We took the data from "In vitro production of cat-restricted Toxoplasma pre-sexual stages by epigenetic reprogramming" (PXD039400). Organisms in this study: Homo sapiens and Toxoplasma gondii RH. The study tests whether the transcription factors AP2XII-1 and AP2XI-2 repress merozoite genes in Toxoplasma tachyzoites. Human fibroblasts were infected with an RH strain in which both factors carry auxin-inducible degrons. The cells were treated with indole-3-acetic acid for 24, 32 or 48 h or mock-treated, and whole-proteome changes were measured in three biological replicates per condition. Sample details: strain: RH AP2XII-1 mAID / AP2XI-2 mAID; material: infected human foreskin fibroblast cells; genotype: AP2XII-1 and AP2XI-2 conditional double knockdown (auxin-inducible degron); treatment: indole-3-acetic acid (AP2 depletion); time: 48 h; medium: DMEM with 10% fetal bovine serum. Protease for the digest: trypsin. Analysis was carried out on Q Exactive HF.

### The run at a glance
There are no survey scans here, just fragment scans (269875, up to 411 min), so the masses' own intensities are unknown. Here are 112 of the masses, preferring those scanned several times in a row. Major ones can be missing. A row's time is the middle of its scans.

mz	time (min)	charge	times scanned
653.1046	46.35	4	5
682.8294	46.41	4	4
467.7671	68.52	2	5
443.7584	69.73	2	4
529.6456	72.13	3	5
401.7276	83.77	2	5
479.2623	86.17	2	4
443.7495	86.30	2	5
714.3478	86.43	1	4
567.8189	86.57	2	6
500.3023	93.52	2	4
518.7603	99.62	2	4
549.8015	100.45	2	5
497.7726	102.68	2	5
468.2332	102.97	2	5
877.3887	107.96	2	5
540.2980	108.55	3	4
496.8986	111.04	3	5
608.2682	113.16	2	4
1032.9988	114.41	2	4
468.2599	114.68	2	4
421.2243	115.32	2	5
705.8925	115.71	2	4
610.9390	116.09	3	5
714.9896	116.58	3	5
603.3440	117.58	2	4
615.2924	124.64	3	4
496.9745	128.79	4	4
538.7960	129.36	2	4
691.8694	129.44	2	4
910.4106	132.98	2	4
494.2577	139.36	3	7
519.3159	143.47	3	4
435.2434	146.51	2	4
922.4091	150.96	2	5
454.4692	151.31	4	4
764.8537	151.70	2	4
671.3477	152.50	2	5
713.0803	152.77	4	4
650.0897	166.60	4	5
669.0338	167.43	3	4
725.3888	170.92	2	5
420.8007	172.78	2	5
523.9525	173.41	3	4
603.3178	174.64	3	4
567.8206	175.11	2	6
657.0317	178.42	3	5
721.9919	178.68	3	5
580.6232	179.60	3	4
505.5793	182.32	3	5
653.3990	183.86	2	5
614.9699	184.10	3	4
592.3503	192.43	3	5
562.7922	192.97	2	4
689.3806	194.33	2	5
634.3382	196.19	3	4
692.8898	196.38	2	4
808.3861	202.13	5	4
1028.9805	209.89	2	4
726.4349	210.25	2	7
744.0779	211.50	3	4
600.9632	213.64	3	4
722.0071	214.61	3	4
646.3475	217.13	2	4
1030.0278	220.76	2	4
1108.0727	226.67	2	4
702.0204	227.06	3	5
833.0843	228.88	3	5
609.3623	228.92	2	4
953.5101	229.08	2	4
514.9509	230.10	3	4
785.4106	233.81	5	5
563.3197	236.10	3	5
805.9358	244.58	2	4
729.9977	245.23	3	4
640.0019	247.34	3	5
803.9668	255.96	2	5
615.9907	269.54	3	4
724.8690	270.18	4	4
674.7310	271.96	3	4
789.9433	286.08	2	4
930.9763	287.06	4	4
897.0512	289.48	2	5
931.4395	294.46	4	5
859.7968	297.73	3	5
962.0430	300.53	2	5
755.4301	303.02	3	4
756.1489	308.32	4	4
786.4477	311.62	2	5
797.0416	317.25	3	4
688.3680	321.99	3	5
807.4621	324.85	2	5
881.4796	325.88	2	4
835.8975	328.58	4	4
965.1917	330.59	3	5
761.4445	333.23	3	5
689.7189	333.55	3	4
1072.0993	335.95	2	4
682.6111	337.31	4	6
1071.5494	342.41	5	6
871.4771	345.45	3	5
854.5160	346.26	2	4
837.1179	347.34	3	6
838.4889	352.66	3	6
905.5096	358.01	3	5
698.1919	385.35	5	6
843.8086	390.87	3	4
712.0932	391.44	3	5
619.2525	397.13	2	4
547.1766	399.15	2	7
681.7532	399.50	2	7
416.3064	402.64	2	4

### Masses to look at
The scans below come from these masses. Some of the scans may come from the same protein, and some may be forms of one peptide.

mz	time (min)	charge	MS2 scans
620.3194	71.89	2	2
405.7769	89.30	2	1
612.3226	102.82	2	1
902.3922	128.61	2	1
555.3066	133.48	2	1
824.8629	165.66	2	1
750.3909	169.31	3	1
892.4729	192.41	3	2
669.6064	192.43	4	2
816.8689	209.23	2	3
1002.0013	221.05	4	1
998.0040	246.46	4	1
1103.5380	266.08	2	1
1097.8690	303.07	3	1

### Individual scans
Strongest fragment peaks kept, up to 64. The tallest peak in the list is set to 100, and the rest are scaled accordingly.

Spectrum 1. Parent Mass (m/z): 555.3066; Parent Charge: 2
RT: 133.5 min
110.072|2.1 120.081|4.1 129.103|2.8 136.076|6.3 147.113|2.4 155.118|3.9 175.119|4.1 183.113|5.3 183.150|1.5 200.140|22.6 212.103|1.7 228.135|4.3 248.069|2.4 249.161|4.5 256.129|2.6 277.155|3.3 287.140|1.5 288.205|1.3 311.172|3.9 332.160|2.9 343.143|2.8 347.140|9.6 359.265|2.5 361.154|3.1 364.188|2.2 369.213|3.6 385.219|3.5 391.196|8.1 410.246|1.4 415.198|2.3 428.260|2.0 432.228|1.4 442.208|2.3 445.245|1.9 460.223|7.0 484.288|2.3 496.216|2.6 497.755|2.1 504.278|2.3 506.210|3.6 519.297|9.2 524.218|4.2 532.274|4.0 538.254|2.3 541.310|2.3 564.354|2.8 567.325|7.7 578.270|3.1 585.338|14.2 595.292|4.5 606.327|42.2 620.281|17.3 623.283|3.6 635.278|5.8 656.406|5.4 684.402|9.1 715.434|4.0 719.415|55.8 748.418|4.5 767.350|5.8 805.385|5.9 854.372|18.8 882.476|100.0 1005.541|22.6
Peptide: NLYLSC[+57.0215]VLK
Probability: 99%
Protein: Interleukin-1 beta (IL1B, P01584, Homo sapiens)
Marked peaks: 129.103 -> y1-H2O, 136.076 -> imm. Y, 147.113 -> y1, 200.140 -> a2, 228.135 -> b2, 248.069 -> int(SC[+57.0215]), 249.161 -> int(LY-CO), 277.155 -> int(LY), 343.143 -> int(LSC[+57.0215]-H2O), 347.140 -> int(SC[+57.0215]V), 359.265 -> y3, 361.154 -> int(LSC[+57.0215]), 364.188 -> int(YLS), 391.196 -> b3, 460.223 -> int(LSC[+57.0215]V), 504.278 -> b4, 519.297 -> y4, 524.218 -> int(YLSC[+57.0215]), 606.327 -> y5, 719.415 -> y6, 882.476 -> y7

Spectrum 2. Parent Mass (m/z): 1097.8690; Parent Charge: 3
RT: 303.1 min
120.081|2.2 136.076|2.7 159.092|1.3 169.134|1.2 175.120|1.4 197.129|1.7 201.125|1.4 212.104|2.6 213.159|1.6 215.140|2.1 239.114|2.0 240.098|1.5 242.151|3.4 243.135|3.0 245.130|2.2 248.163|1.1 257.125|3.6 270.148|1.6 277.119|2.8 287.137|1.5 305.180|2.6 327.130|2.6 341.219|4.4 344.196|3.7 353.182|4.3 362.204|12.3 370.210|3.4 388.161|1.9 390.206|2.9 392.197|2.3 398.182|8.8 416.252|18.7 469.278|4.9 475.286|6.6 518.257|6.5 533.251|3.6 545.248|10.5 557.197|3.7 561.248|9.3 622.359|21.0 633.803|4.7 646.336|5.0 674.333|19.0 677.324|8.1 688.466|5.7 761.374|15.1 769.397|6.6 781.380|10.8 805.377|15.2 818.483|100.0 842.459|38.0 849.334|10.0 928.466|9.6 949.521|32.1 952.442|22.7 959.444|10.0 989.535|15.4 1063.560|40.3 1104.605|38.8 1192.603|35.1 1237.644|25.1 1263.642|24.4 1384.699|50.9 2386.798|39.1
Peptide: LEFESAQFPNWYISTSQAENMPVFLGGTK
Probability: 99%
Protein: Interleukin-1 beta (IL1B, P01584, Homo sapiens)
Marked peaks: 120.081 -> imm. F, 136.076 -> imm. Y, 159.092 -> imm. W, 169.134 -> int(PV-CO), 197.129 -> int(PV), 201.125 -> int(IS), 212.104 -> int(PN), 215.140 -> a2, 243.135 -> b2, 245.130 -> int(FP), 248.163 -> y2, 277.119 -> int(EF), 287.137 -> int(SAQ), 305.180 -> y3, 344.196 -> y4-H2O, 362.204 -> y4, 390.206 -> b3, 398.182 -> int(PNW), 475.286 -> y5, 561.248 -> int(PNWY), 622.359 -> y6, 674.333 -> int(PNWYI), 677.324 -> b6, 781.380 -> y15-H2O 2+, 805.377 -> b7, 818.483 -> y8, 949.521 -> y9, 952.442 -> b8, 1063.560 -> y10, 1192.603 -> y11, 1263.642 -> y12

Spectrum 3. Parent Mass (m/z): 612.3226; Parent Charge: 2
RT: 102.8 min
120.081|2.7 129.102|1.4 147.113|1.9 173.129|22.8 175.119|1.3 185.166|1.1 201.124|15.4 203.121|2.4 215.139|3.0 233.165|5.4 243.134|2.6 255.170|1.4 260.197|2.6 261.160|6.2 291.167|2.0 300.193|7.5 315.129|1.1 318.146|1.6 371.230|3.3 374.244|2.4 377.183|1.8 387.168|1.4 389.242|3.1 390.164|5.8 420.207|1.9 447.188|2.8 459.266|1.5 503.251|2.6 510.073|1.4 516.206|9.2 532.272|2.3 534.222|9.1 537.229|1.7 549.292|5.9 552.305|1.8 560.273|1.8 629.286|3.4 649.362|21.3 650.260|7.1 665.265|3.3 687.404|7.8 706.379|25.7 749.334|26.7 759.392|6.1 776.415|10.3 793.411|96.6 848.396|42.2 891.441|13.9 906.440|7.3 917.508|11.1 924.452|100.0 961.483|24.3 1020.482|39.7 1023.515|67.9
Peptide: SLVMSGPYELK
Probability: 99%
Protein: Interleukin-1 beta (IL1B, P01584, Homo sapiens)
Marked peaks: 129.102 -> y1-H2O, 147.113 -> y1, 173.129 -> a2, 201.124 -> b2, 215.139 -> int(EL-CO), 243.134 -> int(EL), 260.197 -> y2, 300.193 -> b3, 318.146 -> int(GPY), 371.230 -> y3-H2O, 389.242 -> y3, 390.164 -> int(PYE), 447.188 -> int(GPYE), 503.251 -> int(PYEL), 552.305 -> y4, 649.362 -> y5, 706.379 -> y6, 793.411 -> y7, 906.440 -> y8-H2O, 924.452 -> y8, 1023.515 -> y9

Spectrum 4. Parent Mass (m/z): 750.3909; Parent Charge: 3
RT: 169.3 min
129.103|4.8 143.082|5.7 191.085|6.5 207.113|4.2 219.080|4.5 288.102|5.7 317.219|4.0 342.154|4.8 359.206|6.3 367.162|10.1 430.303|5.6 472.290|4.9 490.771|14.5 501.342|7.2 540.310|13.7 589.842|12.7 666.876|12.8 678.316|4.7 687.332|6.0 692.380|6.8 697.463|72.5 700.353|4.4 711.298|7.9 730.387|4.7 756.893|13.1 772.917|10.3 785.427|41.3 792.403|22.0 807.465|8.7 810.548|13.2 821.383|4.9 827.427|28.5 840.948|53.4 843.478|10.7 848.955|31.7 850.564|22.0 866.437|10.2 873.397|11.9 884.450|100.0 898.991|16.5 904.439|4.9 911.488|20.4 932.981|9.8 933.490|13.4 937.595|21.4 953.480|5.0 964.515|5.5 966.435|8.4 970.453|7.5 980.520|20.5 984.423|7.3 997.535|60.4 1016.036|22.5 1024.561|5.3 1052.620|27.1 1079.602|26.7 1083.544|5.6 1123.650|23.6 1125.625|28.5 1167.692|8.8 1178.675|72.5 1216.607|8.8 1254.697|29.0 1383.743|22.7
Peptide: SMSFVQGEESNDKIPVALGLK
Probability: 90%
Protein: Interleukin-1 beta (IL1B, P01584, Homo sapiens)
Marked peaks: 129.103 -> y1-H2O, 191.085 -> a2, 219.080 -> b2, 288.102 -> b3-H2O, 317.219 -> y3, 430.303 -> y4, 501.342 -> y5, 697.463 -> y7, 711.298 -> b13-H2O 2+, 785.427 -> y15 2+, 810.548 -> y8, 840.948 -> y16-NH3 2+, 898.991 -> y17 2+, 1016.036 -> y19 2+

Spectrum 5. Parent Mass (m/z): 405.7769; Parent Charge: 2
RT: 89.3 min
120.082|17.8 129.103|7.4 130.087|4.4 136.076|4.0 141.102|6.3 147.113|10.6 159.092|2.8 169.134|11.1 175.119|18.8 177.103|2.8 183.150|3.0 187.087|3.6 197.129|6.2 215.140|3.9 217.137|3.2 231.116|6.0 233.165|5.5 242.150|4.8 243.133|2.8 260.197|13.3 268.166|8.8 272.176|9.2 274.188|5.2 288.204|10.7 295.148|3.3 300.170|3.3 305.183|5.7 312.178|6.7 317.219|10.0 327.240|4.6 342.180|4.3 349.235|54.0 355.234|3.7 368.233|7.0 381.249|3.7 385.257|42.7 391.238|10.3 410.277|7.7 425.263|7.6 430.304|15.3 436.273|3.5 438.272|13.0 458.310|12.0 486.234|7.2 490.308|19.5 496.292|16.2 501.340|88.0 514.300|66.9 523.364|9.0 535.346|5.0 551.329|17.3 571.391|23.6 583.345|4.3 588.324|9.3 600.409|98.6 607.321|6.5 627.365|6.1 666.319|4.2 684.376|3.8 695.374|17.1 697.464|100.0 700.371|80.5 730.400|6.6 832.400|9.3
Relative to scan 4, the neutral mass is about 1438.61 Da lighter. Shared peaks include scan 4's y3, y4, y5 and y7.
Peptide: IPVALGLK
Probability: 99%
Protein: Interleukin-1 beta (IL1B, P01584, Homo sapiens)
Marked peaks: 129.103 -> y1-H2O, 130.087 -> y1-NH3, 147.113 -> y1, 169.134 -> int(PV-CO), 183.150 -> a2, 197.129 -> int(PV), 242.150 -> int(ALG), 260.197 -> y2, 268.166 -> int(PVA), 317.219 -> y3, 349.235 -> y7 2+, 355.234 -> int(ALGL), 381.249 -> b4, 430.304 -> y4, 438.272 -> int(PVALG), 501.340 -> y5, 600.409 -> y6, 697.464 -> y7

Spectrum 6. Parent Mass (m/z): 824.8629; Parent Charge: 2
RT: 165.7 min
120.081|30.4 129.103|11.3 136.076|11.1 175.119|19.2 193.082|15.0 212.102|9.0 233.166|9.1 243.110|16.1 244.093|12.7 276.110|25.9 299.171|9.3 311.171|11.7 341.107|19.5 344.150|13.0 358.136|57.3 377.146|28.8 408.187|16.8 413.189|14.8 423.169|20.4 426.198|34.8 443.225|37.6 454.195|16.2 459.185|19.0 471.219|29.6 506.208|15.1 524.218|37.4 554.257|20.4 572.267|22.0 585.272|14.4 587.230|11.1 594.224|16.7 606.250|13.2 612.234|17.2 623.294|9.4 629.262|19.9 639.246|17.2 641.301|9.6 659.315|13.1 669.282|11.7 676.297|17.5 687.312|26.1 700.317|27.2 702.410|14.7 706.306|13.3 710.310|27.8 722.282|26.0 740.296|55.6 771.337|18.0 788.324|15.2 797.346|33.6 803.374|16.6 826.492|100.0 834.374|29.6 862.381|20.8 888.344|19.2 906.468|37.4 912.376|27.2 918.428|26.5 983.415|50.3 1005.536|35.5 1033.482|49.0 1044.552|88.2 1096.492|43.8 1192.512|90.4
Peptide: GGQDITDFTM[+15.9949]QFVSS
Probability: 90%
Protein: Interleukin-1 beta (IL1B, P01584, Homo sapiens)
Marked peaks: 120.081 -> imm. F, 193.082 -> y2, 243.110 -> b3, 341.107 -> b4-NH3, 358.136 -> b4, 423.169 -> int(M[+15.9949]QF), 443.225 -> a5, 454.195 -> b5-NH3, 471.219 -> b5, 524.218 -> int(FTM[+15.9949]Q), 554.257 -> b6-H2O, 572.267 -> b6, 669.282 -> b7-H2O, 797.346 -> y7-H2O

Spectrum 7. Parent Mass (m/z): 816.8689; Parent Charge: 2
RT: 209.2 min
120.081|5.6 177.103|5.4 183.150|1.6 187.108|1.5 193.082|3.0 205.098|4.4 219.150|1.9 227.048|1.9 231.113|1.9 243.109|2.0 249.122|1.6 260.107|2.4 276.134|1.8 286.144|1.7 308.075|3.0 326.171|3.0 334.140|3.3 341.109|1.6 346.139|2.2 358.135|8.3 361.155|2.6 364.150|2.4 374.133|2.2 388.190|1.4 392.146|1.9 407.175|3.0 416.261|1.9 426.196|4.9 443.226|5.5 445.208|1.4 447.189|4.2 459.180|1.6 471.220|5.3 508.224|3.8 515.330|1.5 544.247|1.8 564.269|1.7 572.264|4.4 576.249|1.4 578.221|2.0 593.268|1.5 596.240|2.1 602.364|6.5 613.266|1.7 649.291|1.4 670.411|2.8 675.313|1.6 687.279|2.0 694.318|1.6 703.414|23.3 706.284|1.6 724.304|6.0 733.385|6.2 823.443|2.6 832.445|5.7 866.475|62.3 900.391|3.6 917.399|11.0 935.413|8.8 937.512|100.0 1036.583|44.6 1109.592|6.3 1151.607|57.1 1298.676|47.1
Relative to scan 6, the neutral mass is about 15.99 Da lighter. The peaks in common include scan 6's b3, b4, b5, b6 and y2.
Peptide: GGQDITDFTMQFVSS
Probability: 90%
Protein: Interleukin-1 beta (IL1B, P01584, Homo sapiens)
Marked peaks: 120.081 -> imm. F, 193.082 -> y2, 243.109 -> b3, 341.109 -> b4-NH3, 358.135 -> b4, 443.226 -> a5, 471.220 -> b5, 572.264 -> b6, 917.399 -> b9-H2O, 935.413 -> b9
Apparently also in the isolation window: GFEFDVAYTSVLQR/2 at m/z 816.41, with 205.098 -> b2, 334.140 -> b3, 416.261 -> y3, 515.330 -> y4, 596.240 -> b5, 602.364 -> y5, 703.414 -> y6, 866.475 -> y7, 937.512 -> y8, 1036.583 -> y9, 1151.607 -> y10, 1298.676 -> y11

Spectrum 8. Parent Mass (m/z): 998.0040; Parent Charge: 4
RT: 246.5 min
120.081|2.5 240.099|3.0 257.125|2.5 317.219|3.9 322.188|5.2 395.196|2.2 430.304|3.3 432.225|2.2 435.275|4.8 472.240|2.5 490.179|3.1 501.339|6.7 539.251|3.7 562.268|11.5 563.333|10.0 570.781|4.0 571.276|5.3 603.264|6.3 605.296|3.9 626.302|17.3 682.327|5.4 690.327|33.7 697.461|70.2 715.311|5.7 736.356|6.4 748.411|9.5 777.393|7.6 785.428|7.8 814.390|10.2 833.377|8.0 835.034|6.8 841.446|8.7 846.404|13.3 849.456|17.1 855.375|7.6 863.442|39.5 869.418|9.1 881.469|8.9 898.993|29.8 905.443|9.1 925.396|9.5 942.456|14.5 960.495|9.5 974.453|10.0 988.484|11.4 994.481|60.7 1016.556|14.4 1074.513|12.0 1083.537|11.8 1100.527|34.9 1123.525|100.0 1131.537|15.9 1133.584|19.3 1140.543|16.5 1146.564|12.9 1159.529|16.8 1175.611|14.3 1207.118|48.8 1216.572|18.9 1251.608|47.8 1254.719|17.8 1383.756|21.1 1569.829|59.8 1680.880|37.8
Against scan 4, the neutral mass is about 1739.84 Da heavier. The peaks in common include that scan's y3, y4, y5, y7, y15 2+ and y17 2+.
Peptide: ALHLQGQDMEQQVVFSM[+15.9949]SFVQGEESNDKIPVALGLK
Probability: 90%
Protein: Interleukin-1 beta (IL1B, P01584, Homo sapiens)
Marked peaks: 120.081 -> imm. F, 257.125 -> int(QQ), 317.219 -> y3, 322.188 -> b3, 430.304 -> y4, 432.225 -> b8 2+, 435.275 -> b4, 501.339 -> y5, 562.268 -> b10 2+, 563.333 -> b5, 626.302 -> b11 2+, 690.327 -> b12 2+, 697.461 -> y7, 748.411 -> b7, 785.428 -> y15 2+, 846.404 -> b8-NH3, 849.456 -> y16 2+, 863.442 -> b8, 898.993 -> y17 2+, 994.481 -> b9, 1123.525 -> b10, 1146.564 -> b20 2+, 1569.829 -> y15, 1680.880 -> y16-NH3

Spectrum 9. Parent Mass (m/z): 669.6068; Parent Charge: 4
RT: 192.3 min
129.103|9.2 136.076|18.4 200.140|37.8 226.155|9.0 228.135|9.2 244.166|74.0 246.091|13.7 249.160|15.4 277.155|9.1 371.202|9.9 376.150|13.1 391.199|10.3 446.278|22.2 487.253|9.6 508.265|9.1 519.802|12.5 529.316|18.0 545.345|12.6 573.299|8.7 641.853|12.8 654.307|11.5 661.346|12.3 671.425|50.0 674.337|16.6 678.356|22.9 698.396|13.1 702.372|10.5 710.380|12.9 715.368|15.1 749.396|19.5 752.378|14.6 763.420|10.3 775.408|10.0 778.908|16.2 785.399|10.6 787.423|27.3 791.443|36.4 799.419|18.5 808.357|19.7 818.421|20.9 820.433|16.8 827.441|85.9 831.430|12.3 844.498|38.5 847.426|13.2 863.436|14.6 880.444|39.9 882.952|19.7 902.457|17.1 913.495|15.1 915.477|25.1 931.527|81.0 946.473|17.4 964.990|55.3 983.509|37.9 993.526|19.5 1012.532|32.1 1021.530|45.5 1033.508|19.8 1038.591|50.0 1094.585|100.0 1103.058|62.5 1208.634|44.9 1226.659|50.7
Peptide: NLYLSC[+57.0215]VLKDDKPTLQLESVDPK
Probability: 90%
Protein: Interleukin-1 beta (IL1B, P01584, Homo sapiens)
Marked peaks: 129.103 -> y1-H2O, 136.076 -> imm. Y, 200.140 -> a2, 226.155 -> y2-H2O, 228.135 -> b2, 244.166 -> y2, 391.199 -> b3, 487.253 -> b4-NH3, 573.299 -> b5-H2O, 674.337 -> y6, 787.423 -> y7, 913.495 -> y16 2+, 915.477 -> y8, 946.473 -> b8-NH3, 1226.659 -> y11

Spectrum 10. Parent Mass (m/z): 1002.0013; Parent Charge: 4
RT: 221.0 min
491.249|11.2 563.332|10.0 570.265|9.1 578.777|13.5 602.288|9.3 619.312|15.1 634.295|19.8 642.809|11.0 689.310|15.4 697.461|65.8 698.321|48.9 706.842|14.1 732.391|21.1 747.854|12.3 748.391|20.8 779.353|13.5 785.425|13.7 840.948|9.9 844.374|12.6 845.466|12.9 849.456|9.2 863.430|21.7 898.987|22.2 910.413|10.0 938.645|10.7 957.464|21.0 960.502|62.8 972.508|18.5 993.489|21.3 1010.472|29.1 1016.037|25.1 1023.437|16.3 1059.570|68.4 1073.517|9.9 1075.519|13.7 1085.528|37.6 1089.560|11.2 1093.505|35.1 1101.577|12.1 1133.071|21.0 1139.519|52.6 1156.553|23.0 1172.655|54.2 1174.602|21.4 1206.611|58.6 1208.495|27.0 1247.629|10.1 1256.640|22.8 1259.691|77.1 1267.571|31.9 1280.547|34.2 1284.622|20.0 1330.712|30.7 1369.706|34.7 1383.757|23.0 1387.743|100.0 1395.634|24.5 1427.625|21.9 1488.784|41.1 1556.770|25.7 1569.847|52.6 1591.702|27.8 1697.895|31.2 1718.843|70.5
Relative to scan 8, the neutral mass is about 15.99 Da heavier. Shared peaks include scan 8's b5, b8, y7, y15, y15 2+, y16 2+ and y17 2+. Shifted by that mass, divided by the ion's charge: scan 8's b9 to 1010.472, b10 to 1139.519, b10 2+ to 570.265, b11 2+ to 634.295, b12 2+ to 698.321.
Peptide: ALHLQGQDM[+15.9949]EQQVVFSM[+15.9949]SFVQGEESNDKIPVALGLK
Probability: 99%
Protein: Interleukin-1 beta (IL1B, P01584, Homo sapiens)
Marked peaks: 563.332 -> b5, 570.265 -> b10 2+, 634.295 -> b11 2+, 689.310 -> b12-H2O 2+, 697.461 -> y7, 698.321 -> b12 2+, 747.854 -> b13 2+, 748.391 -> y14-NH3 2+, 785.425 -> y15 2+, 840.948 -> y16-NH3 2+, 849.456 -> y16 2+, 863.430 -> b8, 898.987 -> y17 2+, 938.645 -> y9, 972.508 -> y18 2+, 1010.472 -> b9, 1016.037 -> y19 2+, 1075.519 -> b10-CH4SO, 1089.560 -> y20 2+, 1133.071 -> y21 2+, 1139.519 -> b10, 1174.602 -> y22-CH4SO 2+, 1206.611 -> y22 2+, 1247.629 -> y23-NH3 2+, 1267.571 -> b11, 1369.706 -> y25 2+, 1395.634 -> b12, 1569.847 -> y15, 1697.895 -> y16

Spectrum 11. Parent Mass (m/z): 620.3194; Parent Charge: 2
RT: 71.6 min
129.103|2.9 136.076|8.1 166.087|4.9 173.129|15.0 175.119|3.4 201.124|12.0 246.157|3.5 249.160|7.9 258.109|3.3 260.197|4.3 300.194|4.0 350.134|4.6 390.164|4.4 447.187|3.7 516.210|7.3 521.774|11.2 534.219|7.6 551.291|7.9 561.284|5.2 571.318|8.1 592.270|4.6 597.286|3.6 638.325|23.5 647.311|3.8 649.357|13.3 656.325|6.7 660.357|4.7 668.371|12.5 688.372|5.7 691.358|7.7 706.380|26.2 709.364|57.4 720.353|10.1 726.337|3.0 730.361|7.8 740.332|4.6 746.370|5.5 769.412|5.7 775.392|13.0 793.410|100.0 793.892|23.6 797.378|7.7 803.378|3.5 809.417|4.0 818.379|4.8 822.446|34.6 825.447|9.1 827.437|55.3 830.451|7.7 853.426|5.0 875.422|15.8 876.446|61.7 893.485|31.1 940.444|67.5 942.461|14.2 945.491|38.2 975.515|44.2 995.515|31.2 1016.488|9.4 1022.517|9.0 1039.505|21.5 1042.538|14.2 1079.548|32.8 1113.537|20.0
Relative to scan 3, this peptide measures about 15.99 Da heavier. Recurring here: that scan's b2, b3, y2, y5, y6 and y7. Moved by the same mass: scan 3's y8 to 940.444, y9 to 1039.505.
Peptide: SLVM[+15.9949]SGPYELK
Probability: 99%
Protein: Interleukin-1 beta (IL1B, P01584, Homo sapiens)
Marked peaks: 129.103 -> y1-H2O, 136.076 -> imm. Y, 173.129 -> a2, 201.124 -> b2, 260.197 -> y2, 300.194 -> b3, 390.164 -> int(PYE), 447.187 -> int(GPYE), 649.357 -> y5, 688.372 -> y6-H2O, 706.380 -> y6, 775.392 -> y7-H2O, 793.410 -> y7, 876.446 -> y8-CH4SO, 940.444 -> y8, 975.515 -> y9-CH4SO, 1039.505 -> y9

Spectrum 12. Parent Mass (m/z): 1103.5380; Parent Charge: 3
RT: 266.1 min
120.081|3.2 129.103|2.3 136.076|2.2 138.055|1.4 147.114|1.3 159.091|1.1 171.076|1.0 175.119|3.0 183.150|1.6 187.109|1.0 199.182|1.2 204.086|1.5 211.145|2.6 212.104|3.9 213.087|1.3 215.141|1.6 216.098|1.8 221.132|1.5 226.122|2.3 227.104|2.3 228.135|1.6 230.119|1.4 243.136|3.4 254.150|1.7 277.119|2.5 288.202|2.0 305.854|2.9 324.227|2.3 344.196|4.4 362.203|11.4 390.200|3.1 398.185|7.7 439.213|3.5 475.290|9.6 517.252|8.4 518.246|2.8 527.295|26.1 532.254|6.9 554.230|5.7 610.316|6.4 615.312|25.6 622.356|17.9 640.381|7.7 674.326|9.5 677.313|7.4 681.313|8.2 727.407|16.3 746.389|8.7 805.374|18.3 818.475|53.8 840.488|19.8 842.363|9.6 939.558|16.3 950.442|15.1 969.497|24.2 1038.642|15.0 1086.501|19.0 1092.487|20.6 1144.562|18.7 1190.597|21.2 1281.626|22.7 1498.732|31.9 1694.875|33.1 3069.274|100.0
Peptide: LEFESAQFPNWYISTSQAENM[+15.9949]PVFLGGTK via the M+1 peak
Probability: 80%
Alternatives: LEFESAQFPN[+0.9840]WYISTSQAENM[+15.9949]PVFLGGTK (5%)
Protein: Interleukin-1 beta (IL1B, P01584, Homo sapiens)
Marked peaks (first sequence): 120.081 -> imm. F, 129.103 -> y1-H2O, 136.076 -> imm. Y, 147.114 -> y1, 159.091 -> imm. W, 215.141 -> a2, 216.098 -> int(GGT), 228.135 -> int(LGG), 243.136 -> b2, 344.196 -> y4-H2O, 362.203 -> y4, 390.200 -> b3, 398.185 -> int(PNW), 475.290 -> y5, 622.356 -> y6, 674.326 -> int(PNWYI), 677.313 -> b6, 805.374 -> b7, 818.475 -> y8, 1190.597 -> y11-H2O

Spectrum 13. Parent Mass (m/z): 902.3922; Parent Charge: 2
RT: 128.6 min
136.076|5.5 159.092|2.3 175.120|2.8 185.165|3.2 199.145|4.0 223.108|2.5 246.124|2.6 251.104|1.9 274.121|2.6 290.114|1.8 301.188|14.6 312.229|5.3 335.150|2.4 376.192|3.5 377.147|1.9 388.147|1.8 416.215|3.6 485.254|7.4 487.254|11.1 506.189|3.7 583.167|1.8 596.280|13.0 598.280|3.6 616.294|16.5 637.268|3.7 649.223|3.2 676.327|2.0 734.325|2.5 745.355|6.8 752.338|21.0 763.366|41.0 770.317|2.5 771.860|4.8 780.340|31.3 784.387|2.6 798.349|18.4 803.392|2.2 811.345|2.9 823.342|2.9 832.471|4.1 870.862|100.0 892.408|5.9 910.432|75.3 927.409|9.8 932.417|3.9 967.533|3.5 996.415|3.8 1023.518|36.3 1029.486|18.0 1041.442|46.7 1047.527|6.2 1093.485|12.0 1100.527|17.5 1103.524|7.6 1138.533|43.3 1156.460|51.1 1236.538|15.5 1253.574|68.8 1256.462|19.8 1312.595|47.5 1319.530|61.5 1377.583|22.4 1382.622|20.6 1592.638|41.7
Peptide: YSGNEDDLFFEADGPK
Probability: 99%
Protein: Interleukin-1 beta (IL1B, P01584, Homo sapiens)
Marked peaks: 136.076 -> imm. Y, 223.108 -> a2, 251.104 -> b2, 290.114 -> b3-H2O, 301.188 -> y3, 388.147 -> int(SGNE), 416.215 -> y4, 487.254 -> y5, 598.280 -> y6-H2O, 616.294 -> y6, 745.355 -> y7-H2O, 763.366 -> y7, 910.432 -> y8, 1023.518 -> y9, 1236.538 -> y11-NH3, 1253.574 -> y11, 1382.622 -> y12

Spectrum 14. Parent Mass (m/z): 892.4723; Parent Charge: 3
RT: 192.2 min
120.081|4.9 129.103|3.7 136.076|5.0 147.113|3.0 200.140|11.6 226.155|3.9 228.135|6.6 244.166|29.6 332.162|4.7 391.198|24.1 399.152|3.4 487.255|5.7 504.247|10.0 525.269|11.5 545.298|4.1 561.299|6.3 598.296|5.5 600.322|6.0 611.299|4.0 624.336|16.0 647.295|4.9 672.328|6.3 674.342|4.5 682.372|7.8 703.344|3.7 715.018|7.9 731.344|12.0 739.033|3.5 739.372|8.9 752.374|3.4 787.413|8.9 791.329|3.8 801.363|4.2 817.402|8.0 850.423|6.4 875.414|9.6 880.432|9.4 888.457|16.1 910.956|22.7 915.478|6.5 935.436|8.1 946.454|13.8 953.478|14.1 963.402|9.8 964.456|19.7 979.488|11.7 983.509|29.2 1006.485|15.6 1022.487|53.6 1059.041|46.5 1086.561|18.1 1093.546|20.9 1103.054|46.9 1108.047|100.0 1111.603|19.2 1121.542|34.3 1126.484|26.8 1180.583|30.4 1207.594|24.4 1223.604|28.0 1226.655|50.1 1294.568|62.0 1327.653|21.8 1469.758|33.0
The same neutral mass as scan 9, in a different charge state and at about the same time. The peaks in common include that scan's b2, b3, y2, y6, y7, y8 and y11.
Peptide: NLYLSC[+57.0215]VLKDDKPTLQLESVDPK
Probability: 99%
Protein: Interleukin-1 beta (IL1B, P01584, Homo sapiens)
Marked peaks: 129.103 -> y1-H2O, 136.076 -> imm. Y, 147.113 -> y1, 200.140 -> a2, 226.155 -> y2-H2O, 228.135 -> b2, 244.166 -> y2, 391.198 -> b3, 487.255 -> b4-NH3, 545.298 -> y5, 674.342 -> y6, 787.413 -> y7, 850.423 -> b7, 915.478 -> y8, 946.454 -> b8-NH3, 1086.561 -> y19 2+, 1111.603 -> y10-H2O, 1207.594 -> b21-H2O 2+, 1226.655 -> y11, 1469.758 -> y13
Apparently also in the isolation window: VPNDVVPGDEVLFPAYSQDEPEMK/3 at m/z 892.42, with 504.247 -> y4, 525.269 -> b5, 624.336 -> b6, 1022.487 -> b10, 1294.568 -> y11

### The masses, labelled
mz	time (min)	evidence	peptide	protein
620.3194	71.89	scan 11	SLVM[+15.9949]SGPYELK	IL1B
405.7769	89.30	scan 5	IPVALGLK	IL1B
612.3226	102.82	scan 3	SLVMSGPYELK	IL1B
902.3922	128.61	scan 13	YSGNEDDLFFEADGPK	IL1B
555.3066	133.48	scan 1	NLYLSC[+57.0215]VLK	IL1B
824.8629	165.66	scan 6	GGQDITDFTM[+15.9949]QFVSS	IL1B
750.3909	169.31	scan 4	SMSFVQGEESNDKIPVALGLK	IL1B
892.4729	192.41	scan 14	NLYLSC[+57.0215]VLKDDKPTLQLESVDPK	IL1B
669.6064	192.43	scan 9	NLYLSC[+57.0215]VLKDDKPTLQLESVDPK	IL1B
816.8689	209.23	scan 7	GGQDITDFTMQFVSS	IL1B
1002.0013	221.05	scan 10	ALHLQGQDM[+15.9949]EQQVVFSM[+15.9949]SFVQGEESNDKIPVALGLK	IL1B
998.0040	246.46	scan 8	ALHLQGQDMEQQVVFSM[+15.9949]SFVQGEESNDKIPVALGLK	IL1B
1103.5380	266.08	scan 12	LEFESAQFPNWYISTSQAENM[+15.9949]PVFLGGTK via the M+1 peak (uncertain)	IL1B
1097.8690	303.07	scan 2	LEFESAQFPNWYISTSQAENMPVFLGGTK	IL1B

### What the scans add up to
- Scans 1, 2, 3, 4, 5, 6, 7, 8, 9, 10, 11, 12, 13 and 14: 9 peptides of Interleukin-1 beta (IL1B, P01584, Homo sapiens). These scans cover residues 15-30, 133-179, 182-204 and 226-269 of its 269 residues.